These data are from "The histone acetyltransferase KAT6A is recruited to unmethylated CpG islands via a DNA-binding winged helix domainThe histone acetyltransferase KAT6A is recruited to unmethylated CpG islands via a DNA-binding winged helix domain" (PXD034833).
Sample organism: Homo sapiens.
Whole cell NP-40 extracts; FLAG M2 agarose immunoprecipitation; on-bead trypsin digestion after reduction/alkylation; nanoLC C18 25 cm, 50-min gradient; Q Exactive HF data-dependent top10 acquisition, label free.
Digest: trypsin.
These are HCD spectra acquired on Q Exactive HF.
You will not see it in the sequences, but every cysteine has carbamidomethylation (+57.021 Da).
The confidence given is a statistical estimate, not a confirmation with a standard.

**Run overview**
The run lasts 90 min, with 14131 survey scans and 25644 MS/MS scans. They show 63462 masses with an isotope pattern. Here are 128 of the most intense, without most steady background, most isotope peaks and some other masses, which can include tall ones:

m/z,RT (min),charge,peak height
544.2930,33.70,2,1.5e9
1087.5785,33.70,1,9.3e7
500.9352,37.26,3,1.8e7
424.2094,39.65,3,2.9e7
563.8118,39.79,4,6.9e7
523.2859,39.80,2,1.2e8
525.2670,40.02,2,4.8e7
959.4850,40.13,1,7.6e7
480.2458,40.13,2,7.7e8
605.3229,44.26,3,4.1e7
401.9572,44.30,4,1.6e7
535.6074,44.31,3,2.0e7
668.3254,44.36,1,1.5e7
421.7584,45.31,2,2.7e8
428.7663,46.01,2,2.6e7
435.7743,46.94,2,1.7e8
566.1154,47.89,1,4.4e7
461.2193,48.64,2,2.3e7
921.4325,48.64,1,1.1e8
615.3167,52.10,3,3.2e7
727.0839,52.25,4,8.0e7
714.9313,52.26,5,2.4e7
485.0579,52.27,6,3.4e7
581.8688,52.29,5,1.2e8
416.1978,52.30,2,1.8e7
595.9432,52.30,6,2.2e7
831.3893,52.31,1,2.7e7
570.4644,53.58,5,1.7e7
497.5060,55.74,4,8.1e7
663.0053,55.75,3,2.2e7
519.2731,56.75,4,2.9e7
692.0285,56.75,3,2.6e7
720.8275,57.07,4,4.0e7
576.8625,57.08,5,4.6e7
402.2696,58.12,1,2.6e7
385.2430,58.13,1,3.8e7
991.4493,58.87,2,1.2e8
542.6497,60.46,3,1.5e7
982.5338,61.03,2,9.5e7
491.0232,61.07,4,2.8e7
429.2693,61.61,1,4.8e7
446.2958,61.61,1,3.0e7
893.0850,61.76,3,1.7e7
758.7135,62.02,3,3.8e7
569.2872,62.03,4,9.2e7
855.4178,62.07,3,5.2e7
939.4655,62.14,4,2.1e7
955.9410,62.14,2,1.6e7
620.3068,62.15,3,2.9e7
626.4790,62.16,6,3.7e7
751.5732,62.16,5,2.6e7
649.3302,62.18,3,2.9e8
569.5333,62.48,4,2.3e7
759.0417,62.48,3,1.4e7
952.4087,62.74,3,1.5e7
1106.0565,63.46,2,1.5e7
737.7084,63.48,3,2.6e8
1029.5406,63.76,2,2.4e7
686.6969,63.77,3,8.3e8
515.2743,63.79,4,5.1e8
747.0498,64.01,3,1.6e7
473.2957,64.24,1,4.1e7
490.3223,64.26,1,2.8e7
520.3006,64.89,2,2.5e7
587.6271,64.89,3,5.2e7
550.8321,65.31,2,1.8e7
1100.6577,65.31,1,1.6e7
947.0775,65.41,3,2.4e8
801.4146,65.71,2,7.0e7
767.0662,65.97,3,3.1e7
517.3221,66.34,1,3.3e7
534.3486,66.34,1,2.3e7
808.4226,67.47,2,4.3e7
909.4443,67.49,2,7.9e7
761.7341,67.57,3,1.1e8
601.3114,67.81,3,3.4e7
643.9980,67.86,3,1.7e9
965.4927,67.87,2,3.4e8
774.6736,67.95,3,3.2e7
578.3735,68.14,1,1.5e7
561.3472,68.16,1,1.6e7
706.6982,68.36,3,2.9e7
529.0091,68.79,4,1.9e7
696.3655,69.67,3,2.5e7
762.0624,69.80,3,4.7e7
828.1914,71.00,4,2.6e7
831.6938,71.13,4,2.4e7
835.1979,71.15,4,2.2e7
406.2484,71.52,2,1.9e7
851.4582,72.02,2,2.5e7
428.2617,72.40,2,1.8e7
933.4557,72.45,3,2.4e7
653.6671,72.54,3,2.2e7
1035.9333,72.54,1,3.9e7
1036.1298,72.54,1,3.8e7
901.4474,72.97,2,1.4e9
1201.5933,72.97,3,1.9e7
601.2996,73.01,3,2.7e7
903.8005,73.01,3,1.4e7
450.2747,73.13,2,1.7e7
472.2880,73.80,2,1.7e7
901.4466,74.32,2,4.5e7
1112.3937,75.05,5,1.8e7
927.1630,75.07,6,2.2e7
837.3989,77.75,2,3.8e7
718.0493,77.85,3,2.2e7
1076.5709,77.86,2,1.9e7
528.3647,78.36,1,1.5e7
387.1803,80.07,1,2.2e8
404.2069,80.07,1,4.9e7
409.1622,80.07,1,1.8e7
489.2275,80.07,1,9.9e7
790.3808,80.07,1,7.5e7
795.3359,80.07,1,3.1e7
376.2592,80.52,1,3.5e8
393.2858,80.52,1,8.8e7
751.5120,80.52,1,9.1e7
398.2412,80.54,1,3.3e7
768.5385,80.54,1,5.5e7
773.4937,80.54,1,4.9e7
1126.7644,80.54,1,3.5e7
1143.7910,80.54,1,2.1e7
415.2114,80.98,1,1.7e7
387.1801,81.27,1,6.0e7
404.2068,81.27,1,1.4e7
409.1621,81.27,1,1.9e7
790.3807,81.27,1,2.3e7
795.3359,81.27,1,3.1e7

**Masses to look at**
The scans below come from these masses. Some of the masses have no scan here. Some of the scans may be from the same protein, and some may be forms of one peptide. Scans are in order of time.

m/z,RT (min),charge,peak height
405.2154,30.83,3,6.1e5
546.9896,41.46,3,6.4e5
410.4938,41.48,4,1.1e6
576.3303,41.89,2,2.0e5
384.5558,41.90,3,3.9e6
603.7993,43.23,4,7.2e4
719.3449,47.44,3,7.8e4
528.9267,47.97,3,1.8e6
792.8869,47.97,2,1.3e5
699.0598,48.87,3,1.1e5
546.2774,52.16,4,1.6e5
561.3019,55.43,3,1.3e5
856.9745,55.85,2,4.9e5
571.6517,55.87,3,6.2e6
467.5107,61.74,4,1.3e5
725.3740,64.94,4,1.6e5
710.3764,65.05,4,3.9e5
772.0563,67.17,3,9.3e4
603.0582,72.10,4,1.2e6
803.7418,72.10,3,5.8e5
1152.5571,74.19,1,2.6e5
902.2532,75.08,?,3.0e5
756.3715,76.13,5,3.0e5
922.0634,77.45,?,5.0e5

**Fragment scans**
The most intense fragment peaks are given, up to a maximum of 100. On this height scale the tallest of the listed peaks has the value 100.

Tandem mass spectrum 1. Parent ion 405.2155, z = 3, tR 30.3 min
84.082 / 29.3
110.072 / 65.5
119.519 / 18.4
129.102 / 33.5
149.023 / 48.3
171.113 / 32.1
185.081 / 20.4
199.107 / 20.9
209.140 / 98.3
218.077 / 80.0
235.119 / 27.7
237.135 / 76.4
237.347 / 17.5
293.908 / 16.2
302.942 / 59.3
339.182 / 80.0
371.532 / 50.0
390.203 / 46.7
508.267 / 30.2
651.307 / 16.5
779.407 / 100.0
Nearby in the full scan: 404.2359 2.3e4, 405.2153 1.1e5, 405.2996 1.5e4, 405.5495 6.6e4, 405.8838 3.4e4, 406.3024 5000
Proposed peptide: TPHVPYRESK [60%]; something else [40%]
Protein: Kinesin-like protein KIF11 (KIF11, P52732), if the peptide is right
Identified fragments: 779.407: y6; 390.203: y6²⁺; 508.267: y8²⁺; 339.182: y8³⁺; 371.532: y9³⁺; 199.107: b2; 129.102: y1-H2O; 171.113: a2; 84.082: imm K-NH3; 110.072: imm H

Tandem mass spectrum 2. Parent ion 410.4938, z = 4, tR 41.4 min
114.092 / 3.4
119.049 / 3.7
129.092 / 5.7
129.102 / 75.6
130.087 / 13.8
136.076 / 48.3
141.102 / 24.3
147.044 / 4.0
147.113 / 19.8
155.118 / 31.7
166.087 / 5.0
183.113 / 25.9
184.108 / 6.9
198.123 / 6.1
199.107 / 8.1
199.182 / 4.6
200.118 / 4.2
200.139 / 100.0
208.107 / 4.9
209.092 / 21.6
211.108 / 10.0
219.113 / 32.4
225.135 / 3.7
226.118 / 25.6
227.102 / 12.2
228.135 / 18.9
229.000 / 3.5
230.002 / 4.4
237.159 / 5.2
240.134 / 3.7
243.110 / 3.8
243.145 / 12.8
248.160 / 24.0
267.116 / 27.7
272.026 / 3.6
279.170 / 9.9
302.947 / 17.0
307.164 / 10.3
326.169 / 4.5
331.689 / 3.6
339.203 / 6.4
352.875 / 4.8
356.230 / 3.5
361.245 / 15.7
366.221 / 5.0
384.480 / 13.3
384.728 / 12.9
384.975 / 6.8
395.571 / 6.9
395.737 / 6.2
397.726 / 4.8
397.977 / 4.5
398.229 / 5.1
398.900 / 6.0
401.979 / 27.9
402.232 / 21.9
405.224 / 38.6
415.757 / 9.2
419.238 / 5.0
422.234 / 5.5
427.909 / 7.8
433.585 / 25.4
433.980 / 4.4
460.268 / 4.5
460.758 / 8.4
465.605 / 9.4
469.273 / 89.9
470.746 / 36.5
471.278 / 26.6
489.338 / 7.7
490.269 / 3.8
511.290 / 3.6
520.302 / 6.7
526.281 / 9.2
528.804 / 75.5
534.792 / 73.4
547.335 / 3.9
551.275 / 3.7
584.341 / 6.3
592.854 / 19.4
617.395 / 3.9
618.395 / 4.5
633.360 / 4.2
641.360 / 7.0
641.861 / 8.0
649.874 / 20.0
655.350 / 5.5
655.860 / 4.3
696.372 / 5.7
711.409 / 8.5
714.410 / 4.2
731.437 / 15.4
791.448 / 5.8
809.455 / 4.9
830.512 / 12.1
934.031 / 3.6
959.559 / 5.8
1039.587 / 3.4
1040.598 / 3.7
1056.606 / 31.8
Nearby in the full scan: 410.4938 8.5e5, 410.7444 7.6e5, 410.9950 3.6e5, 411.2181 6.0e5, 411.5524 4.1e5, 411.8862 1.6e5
Proposed peptide: NILNKPEVNQKLTK [99%]
Protein: Kinesin-like protein KIF11 (KIF11, P52732)
Identified fragments: 147.113: y1; 248.160: y2; 361.245: y3; 489.338: y4; 617.395: y5; 731.437: y6; 366.221: y6²⁺; 830.512: y7; 415.757: y7²⁺; 959.559: y8; 1056.606: y9; 528.804: y9²⁺; 352.875: y9³⁺; 592.854: y10²⁺; 395.571: y10³⁺; 649.874: y11²⁺; 433.585: y11³⁺; 471.278: y12³⁺; 228.135: b2; 809.455: b7; 405.224: b7²⁺; 129.102: y1-H2O; 130.087: y1-NH3; 714.410: y6-NH3; 1039.587: y9-NH3; 520.302: y9-NH3²⁺; 584.341: y10-NH3²⁺; 641.360: y11-NH3²⁺; 211.108: b2-NH3; 791.448: b7-H2O; 200.139: a2; 326.169: internal PEV; 356.230: internal LNK; 641.861: y11-NH3²⁺ 13C; 1040.598: y9-NH3 13C

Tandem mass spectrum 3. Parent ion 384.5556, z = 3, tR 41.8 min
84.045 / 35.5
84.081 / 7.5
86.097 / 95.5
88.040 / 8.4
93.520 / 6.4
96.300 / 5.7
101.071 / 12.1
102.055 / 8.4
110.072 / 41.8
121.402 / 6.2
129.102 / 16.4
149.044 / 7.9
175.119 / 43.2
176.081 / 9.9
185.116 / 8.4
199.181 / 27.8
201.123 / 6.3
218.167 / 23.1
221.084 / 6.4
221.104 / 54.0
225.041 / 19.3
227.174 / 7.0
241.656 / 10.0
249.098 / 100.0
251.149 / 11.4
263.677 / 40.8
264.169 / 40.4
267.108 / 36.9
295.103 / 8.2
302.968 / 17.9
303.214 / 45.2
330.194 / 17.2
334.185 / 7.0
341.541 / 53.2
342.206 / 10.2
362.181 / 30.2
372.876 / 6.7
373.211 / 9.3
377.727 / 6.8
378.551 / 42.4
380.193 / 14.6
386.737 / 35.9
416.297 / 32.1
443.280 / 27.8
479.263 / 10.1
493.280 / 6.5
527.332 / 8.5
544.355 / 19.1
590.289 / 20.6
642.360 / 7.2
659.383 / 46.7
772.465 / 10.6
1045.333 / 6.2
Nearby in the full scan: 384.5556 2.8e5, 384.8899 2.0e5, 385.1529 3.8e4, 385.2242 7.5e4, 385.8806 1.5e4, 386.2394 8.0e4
Proposed peptide: EHLLDQLKR [99%]
Protein: Kinesin-like protein KIF11 (KIF11, P52732)
Identified fragments: 175.119: y1; 303.214: y2; 416.297: y3; 544.355: y4; 659.383: y5; 330.194: y5²⁺; 772.465: y6; 386.737: y6²⁺; 443.280: y7²⁺; 341.541: y8³⁺; 267.108: b2; 380.193: b3; 493.280: b4; 527.332: y4-NH3; 264.169: y4-NH3²⁺; 642.360: y5-NH3; 377.727: y6-H2O²⁺; 249.098: b2-H2O; 362.181: b3-H2O; 590.289: b5-H2O; 102.055: a1; 378.551: precursor-H2O³⁺; 199.181: internal LL-CO; 227.174: internal LL; 251.149: internal HL; 479.263: internal HLLD; 84.045: imm E-H2O; 84.081: imm K-NH3; 86.097: imm L/I; 88.040: imm D; 101.071: imm Q; 110.072: imm H

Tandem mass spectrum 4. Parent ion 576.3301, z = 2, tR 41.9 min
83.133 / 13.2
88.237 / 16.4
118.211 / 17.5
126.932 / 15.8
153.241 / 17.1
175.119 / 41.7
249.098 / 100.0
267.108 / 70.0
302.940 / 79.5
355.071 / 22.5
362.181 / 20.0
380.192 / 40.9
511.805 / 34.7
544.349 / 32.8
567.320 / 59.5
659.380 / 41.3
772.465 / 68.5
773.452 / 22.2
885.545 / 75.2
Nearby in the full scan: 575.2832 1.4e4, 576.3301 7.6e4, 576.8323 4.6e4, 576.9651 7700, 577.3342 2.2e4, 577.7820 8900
The same neutral mass as scan 3, in a different charge state and at about the same time. Recurring here: that scan's b2, b3, y1, y4, y5 and y6.
Proposed peptide: EHLLDQLKR [99%]
Protein: Kinesin-like protein KIF11 (KIF11, P52732)
Identified fragments: 175.119: y1; 544.349: y4; 659.380: y5; 772.465: y6; 885.545: y7; 511.805: y8²⁺; 267.108: b2; 380.192: b3; 249.098: b2-H2O; 362.181: b3-H2O; 567.320: precursor-H2O²⁺

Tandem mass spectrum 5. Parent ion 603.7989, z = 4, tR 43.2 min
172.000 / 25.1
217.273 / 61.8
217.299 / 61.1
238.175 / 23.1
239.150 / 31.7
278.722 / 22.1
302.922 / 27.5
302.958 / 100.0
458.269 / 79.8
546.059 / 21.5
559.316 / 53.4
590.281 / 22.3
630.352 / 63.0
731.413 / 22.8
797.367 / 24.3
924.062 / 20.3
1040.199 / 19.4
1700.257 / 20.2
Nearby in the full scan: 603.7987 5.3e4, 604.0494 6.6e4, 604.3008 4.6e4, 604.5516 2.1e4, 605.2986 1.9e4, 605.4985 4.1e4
Proposed peptide: QKEAGLSQSHDDLSNATATPSVR [60%]; something else [40%]
Protein: Phospholipid transfer protein C2CD2L (C2CD2L, O14523), if the peptide is right
Identified fragments: 458.269: y4; 559.316: y5; 630.352: y6; 731.413: y7; 239.150: b2-H2O; 797.367: b15-NH3²⁺

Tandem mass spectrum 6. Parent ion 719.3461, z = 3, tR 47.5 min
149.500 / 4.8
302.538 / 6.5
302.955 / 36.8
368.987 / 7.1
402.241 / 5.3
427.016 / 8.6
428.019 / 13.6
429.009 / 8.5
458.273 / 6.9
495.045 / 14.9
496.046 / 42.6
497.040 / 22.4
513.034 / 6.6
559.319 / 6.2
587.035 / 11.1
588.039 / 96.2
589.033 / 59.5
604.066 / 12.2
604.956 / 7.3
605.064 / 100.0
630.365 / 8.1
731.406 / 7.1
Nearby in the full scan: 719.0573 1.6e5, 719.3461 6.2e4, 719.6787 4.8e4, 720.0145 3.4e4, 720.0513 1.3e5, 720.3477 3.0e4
Proposed peptide: EAGLSQSHDDLSNATATPSVR [60%]; something else [40%]
Protein: Phospholipid transfer protein C2CD2L (C2CD2L, O14523), if the peptide is right
Identified fragments: 458.273: y4; 559.319: y5; 630.365: y6; 731.406: y7

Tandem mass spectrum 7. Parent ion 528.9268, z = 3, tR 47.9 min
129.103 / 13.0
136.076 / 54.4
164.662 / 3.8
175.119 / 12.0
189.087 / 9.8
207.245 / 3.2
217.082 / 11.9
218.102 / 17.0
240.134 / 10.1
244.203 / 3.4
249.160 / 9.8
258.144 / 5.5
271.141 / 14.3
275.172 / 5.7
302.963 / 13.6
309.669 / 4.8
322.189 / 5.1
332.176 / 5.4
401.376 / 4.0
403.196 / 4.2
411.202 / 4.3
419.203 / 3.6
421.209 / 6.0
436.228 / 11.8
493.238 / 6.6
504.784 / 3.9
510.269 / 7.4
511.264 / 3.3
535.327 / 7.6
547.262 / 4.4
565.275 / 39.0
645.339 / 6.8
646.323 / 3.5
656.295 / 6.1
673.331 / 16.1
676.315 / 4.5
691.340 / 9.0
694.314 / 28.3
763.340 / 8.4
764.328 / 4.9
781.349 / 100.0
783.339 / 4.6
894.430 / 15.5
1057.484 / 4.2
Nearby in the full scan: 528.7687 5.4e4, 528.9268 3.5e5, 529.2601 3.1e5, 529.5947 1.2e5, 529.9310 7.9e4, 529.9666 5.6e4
Proposed peptide: EKNGVYISEENFR [99%]
Protein: Kinesin-like protein KIF11 (KIF11, P52732)
Identified fragments: 175.119: y1; 322.189: y2; 436.228: y3; 565.275: y4; 694.314: y5; 781.349: y6; 894.430: y7; 1057.484: y8; 258.144: b2; 691.340: b6; 419.203: y3-NH3; 547.262: y4-H2O; 763.340: y6-H2O; 764.328: y6-NH3; 240.134: b2-H2O; 411.202: b4-H2O; 510.269: b5-H2O; 673.331: b6-H2O; 189.087: internal SE-CO; 217.082: internal SE; 271.141: internal NGV; 136.076: imm Y

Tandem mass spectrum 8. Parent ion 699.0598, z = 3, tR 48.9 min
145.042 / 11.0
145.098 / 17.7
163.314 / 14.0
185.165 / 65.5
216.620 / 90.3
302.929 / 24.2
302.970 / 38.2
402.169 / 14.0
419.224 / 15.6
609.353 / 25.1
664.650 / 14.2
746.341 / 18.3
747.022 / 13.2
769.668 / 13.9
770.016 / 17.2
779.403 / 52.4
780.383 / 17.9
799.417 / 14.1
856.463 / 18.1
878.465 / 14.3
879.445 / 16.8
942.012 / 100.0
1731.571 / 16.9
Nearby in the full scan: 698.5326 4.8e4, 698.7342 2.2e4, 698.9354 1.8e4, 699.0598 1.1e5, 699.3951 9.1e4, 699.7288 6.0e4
Proposed peptide: VITALVERTPHVPYRESK [60%]; something else [40%]
Protein: Kinesin-like protein KIF11 (KIF11, P52732), if the peptide is right
Identified fragments: 779.403: y6; 878.465: y7; 799.417: y13²⁺; 942.012: y16²⁺; 609.353: b11²⁺; 185.165: a2

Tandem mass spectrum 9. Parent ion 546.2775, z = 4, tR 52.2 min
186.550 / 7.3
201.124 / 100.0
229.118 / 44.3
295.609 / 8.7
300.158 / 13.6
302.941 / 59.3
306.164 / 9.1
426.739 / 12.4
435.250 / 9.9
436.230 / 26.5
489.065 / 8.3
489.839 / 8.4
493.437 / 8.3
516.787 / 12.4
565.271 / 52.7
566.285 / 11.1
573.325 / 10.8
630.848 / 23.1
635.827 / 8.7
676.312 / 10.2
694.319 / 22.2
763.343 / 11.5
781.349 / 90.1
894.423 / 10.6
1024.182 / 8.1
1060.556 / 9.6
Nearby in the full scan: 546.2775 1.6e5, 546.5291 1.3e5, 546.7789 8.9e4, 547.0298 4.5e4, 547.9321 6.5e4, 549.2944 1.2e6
Against scan 7, this peptide measures about 597.32 Da heavier. Shared peaks include that scan's y3, y4, y5, y6 and y7.
Proposed peptide: DLAAAREKNGVYISEENFR [90%]
Protein: Kinesin-like protein KIF11 (KIF11, P52732)
Identified fragments: 436.230: y3; 565.271: y4; 694.319: y5; 781.349: y6; 894.423: y7; 229.118: b2; 300.158: b3; 676.312: y5-H2O; 763.343: y6-H2O; 635.827: b12-H2O²⁺; 201.124: a2

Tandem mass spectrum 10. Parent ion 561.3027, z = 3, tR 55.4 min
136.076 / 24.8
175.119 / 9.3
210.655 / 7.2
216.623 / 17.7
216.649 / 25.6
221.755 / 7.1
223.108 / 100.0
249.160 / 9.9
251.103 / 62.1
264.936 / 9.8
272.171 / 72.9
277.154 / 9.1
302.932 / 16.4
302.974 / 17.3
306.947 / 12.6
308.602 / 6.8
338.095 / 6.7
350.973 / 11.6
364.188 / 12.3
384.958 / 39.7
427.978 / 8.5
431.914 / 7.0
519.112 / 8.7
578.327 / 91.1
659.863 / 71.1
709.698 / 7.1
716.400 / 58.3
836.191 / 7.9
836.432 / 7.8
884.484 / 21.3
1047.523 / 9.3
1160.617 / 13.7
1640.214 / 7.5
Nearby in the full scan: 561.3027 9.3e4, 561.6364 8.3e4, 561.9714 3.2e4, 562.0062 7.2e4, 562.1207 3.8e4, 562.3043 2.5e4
Proposed peptide: SYLYPSTLVRTEPR [90%]
Protein: Kinesin-like protein KIF11 (KIF11, P52732)
Identified fragments: 175.119: y1; 272.171: y2; 578.327: y10²⁺; 659.863: y11²⁺; 716.400: y12²⁺; 251.103: b2; 364.188: b3; 223.108: a2; 249.160: internal YL-CO; 277.154: internal YL; 136.076: imm Y

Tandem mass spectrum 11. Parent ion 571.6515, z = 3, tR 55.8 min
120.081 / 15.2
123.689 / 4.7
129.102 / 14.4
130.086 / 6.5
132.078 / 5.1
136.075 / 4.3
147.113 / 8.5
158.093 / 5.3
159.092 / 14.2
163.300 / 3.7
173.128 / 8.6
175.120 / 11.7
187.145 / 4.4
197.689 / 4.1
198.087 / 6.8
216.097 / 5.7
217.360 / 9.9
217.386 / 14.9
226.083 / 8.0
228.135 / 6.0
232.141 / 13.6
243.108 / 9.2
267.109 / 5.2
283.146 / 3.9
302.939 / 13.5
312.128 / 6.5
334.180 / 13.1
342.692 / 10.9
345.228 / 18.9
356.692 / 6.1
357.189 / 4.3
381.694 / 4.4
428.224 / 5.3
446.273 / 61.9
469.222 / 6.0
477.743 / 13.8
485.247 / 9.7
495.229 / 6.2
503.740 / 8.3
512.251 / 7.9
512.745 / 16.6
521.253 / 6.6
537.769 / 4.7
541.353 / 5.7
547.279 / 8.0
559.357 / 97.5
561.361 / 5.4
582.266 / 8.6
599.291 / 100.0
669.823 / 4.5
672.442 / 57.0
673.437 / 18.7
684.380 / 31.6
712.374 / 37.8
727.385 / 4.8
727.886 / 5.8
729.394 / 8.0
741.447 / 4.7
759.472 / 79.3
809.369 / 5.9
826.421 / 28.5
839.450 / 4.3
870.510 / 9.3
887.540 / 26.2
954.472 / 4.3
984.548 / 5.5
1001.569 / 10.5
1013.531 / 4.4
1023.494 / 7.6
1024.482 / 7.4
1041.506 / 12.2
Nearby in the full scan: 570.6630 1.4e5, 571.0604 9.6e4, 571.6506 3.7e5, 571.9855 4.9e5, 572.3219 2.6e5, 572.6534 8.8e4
Proposed peptide: AREAGNINQSLLTLGR [99%]
Protein: Kinesin-like protein KIF11 (KIF11, P52732)
Identified fragments: 175.120: y1; 232.141: y2; 345.228: y3; 446.273: y4; 559.357: y5; 672.442: y6; 759.472: y7; 887.540: y8; 1001.569: y9; 357.189: b3; 428.224: b4; 485.247: b5; 599.291: b6; 712.374: b7; 356.692: b7²⁺; 826.421: b8; 954.472: b9; 477.743: b9²⁺; 1041.506: b10; 521.253: b10²⁺; 158.093: y1-NH3; 541.353: y5-H2O; 870.510: y8-NH3; 984.548: y9-NH3; 582.266: b6-NH3; 469.222: b9-NH3²⁺; 1023.494: b10-H2O; 1024.482: b10-NH3; 512.251: b10-H2O²⁺; 512.745: b10-NH3²⁺; 684.380: a7; 198.087: internal QS-H2O; 216.097: internal QS; 228.135: internal NI; 243.108: internal NQ

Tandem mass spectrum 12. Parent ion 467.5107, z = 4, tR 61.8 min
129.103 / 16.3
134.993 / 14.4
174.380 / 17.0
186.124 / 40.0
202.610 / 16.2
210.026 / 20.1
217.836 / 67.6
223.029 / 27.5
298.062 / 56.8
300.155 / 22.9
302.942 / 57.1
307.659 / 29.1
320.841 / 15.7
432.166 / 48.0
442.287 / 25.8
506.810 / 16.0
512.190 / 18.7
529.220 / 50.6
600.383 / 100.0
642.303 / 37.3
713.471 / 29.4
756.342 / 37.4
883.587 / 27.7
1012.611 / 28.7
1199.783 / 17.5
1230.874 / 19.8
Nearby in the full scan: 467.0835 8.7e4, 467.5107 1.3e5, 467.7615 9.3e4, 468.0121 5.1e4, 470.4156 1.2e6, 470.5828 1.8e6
Proposed peptide: CRDPINVEGLLPSKIR [99%]
Protein: Transcription factor E2F6 (E2F6, O75461)
Identified fragments: 600.383: y5; 713.471: y6; 883.587: y8; 442.287: y8²⁺; 1012.611: y9; 506.810: y9²⁺; 432.166: b3; 529.220: b4; 642.303: b5; 756.342: b6; 512.190: b4-NH3; 300.155: internal EGL

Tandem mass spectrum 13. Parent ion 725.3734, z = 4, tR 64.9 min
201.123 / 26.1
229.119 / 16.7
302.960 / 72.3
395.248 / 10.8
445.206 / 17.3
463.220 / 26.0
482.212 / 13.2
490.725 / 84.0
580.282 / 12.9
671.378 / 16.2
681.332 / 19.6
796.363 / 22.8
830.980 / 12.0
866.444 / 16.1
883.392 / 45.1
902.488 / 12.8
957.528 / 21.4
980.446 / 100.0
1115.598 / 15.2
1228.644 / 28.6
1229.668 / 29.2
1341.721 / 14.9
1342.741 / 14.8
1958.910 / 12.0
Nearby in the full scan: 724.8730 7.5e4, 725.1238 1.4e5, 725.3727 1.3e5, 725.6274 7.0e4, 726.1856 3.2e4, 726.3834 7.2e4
Proposed peptide: EVYALLYSDKKDAPPLLPSDTGQGYR via the M+2 peak [90%]
Protein: DNA methyltransferase 1-associated protein 1 (DMAP1, Q9NPF5)
Identified fragments: 580.282: y5; 681.332: y6; 796.363: y7; 883.392: y8; 980.446: y9; 490.725: y9²⁺; 229.119: b2; 463.220: b4; 902.488: b16²⁺; 482.212: y9-NH3²⁺; 445.206: b4-H2O; 671.378: b6-H2O; 201.123: a2

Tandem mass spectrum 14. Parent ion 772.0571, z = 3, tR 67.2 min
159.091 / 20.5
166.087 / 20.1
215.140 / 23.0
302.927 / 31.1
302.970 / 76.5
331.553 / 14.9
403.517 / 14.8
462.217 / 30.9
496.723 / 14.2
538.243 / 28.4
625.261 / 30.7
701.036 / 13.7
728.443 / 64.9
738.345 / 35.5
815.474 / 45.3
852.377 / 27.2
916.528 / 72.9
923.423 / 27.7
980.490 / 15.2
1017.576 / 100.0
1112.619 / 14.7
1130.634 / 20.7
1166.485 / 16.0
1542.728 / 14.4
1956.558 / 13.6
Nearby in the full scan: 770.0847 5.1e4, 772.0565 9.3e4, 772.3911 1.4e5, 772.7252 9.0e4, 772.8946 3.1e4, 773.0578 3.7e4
Proposed peptide: AAHTEDINACTLTTSPRLPVF [90%]
Protein: RAF proto-oncogene serine/threonine-protein kinase (RAF1, P04049)
Identified fragments: 166.087: y1; 728.443: y6; 815.474: y7; 916.528: y8; 1017.576: y9; 625.261: b6; 738.345: b7; 852.377: b8; 923.423: b9; 462.217: b9²⁺; 1166.485: b11-H2O; 215.140: internal TL

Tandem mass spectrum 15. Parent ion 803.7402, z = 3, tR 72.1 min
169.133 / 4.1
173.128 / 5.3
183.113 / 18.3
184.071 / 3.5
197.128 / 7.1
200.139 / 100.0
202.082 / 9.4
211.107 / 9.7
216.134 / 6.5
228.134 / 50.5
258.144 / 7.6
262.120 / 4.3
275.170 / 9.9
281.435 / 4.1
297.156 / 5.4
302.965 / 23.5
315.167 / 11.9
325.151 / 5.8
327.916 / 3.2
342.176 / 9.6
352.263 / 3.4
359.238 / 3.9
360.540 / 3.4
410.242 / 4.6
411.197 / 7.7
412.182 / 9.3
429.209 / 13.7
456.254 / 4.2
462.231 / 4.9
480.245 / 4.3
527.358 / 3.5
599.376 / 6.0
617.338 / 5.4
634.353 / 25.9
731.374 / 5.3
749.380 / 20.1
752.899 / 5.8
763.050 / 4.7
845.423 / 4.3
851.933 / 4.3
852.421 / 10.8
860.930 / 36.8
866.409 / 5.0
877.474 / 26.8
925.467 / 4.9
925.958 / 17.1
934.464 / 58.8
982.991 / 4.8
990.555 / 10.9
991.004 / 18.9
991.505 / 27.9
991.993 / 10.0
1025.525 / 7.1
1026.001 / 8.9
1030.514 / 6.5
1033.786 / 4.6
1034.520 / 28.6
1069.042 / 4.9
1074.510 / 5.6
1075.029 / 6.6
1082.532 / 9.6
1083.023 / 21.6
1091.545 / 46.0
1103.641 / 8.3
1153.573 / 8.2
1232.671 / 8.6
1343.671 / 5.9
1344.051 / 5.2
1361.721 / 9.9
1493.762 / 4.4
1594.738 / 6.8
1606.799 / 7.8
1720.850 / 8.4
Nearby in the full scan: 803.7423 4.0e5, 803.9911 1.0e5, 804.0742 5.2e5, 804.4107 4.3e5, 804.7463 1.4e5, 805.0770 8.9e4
Proposed peptide: NLNSLFNNMEELIKDGSSKQK [99%]
Protein: Kinesin-like protein KIF11 (KIF11, P52732)
Identified fragments: 275.170: y2; 634.353: y6; 749.380: y7; 877.474: y8; 990.555: y9; 1103.641: y10; 1232.671: y11; 1361.721: y12; 1606.799: y14; 1720.850: y15; 860.930: y15²⁺; 934.464: y16²⁺; 991.004: y17²⁺; 1034.520: y18²⁺; 1091.545: y19²⁺; 228.134: b2; 342.176: b3; 429.209: b4; 258.144: y2-NH3; 731.374: y7-H2O; 851.933: y15-H2O²⁺; 852.421: y15-NH3²⁺; 925.467: y16-H2O²⁺; 925.958: y16-NH3²⁺; 1025.525: y18-H2O²⁺; 1026.001: y18-NH3²⁺; 1082.532: y19-H2O²⁺; 1083.023: y19-NH3²⁺; 211.107: b2-NH3; 325.151: b3-NH3; 411.197: b4-H2O; 412.182: b4-NH3; 200.139: a2; 184.071: internal NS-H2O; 202.082: internal NS; 216.134: internal SK; 262.120: internal FN; 297.156: internal LNS-H2O; 315.167: internal LNS; 462.231: internal NSLF; 991.505: y17²⁺ 13C

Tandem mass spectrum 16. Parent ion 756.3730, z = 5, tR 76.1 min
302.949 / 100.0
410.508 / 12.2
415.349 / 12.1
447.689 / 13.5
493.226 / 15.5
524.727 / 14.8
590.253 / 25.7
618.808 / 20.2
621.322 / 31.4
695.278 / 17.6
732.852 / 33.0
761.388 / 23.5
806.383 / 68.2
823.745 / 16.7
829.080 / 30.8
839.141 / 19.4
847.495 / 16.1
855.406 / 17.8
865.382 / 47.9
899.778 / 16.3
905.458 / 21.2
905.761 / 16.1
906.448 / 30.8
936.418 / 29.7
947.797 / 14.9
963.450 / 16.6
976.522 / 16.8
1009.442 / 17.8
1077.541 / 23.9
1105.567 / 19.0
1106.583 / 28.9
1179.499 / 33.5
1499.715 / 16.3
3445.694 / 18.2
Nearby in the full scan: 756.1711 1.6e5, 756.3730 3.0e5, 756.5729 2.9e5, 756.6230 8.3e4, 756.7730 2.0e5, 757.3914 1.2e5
Proposed peptide: AVDQHNAEAQDIFGKNLNSLFNNMEELIKDGSSK via the M+1 peak [85%]; something else [15%]
Protein: Kinesin-like protein KIF11 (KIF11, P52732)
Identified fragments: 493.226: y5; 621.322: y6; 847.495: y8; 976.522: y9; 1105.567: y10; 618.808: y11²⁺; 732.852: y13²⁺; 806.383: y14²⁺; 906.448: y16²⁺; 963.450: y17²⁺; 829.080: y22³⁺; 947.797: y25³⁺; 865.382: b8; 936.418: b9; 1179.499: b11; 590.253: b11²⁺

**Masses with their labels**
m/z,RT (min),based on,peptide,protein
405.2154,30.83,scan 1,TPHVPYRESK (uncertain),"KIF11, if the peptide is right"
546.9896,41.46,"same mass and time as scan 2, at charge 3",NILNKPEVNQKLTK,KIF11
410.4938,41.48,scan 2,NILNKPEVNQKLTK,KIF11
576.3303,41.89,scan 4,EHLLDQLKR,KIF11
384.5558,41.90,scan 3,EHLLDQLKR,KIF11
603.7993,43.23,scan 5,QKEAGLSQSHDDLSNATATPSVR (uncertain),"C2CD2L, if the peptide is right"
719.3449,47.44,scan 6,EAGLSQSHDDLSNATATPSVR (uncertain),"C2CD2L, if the peptide is right"
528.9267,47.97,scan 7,EKNGVYISEENFR,KIF11
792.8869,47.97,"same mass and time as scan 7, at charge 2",EKNGVYISEENFR,KIF11
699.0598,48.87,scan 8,VITALVERTPHVPYRESK (uncertain),"KIF11, if the peptide is right"
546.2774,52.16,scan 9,DLAAAREKNGVYISEENFR,KIF11
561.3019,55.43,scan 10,SYLYPSTLVRTEPR,KIF11
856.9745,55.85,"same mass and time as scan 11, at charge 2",AREAGNINQSLLTLGR,KIF11
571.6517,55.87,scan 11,AREAGNINQSLLTLGR,KIF11
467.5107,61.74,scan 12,CRDPINVEGLLPSKIR,E2F6
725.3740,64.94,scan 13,EVYALLYSDKKDAPPLLPSDTGQGYR via the M+2 peak,DMAP1
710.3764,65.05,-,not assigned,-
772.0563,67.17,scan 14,AAHTEDINACTLTTSPRLPVF,RAF1
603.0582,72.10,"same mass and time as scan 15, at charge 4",NLNSLFNNMEELIKDGSSKQK,KIF11
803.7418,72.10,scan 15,NLNSLFNNMEELIKDGSSKQK,KIF11
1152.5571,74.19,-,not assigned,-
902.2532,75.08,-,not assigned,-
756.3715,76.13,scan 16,AVDQHNAEAQDIFGKNLNSLFNNMEELIKDGSSK via the M+1 peak,KIF11
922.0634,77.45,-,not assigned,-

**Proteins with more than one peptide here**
- Scans 2, 3, 4, 7, 9, 10, 11, 15 and 16: 8 peptides of Kinesin-like protein KIF11 (KIF11, P52732). These scans cover residues 282-297, 358-371, 388-406, 522-557 and 931-953 of its 1056 residues. Scans 1 and 8 may belong here too.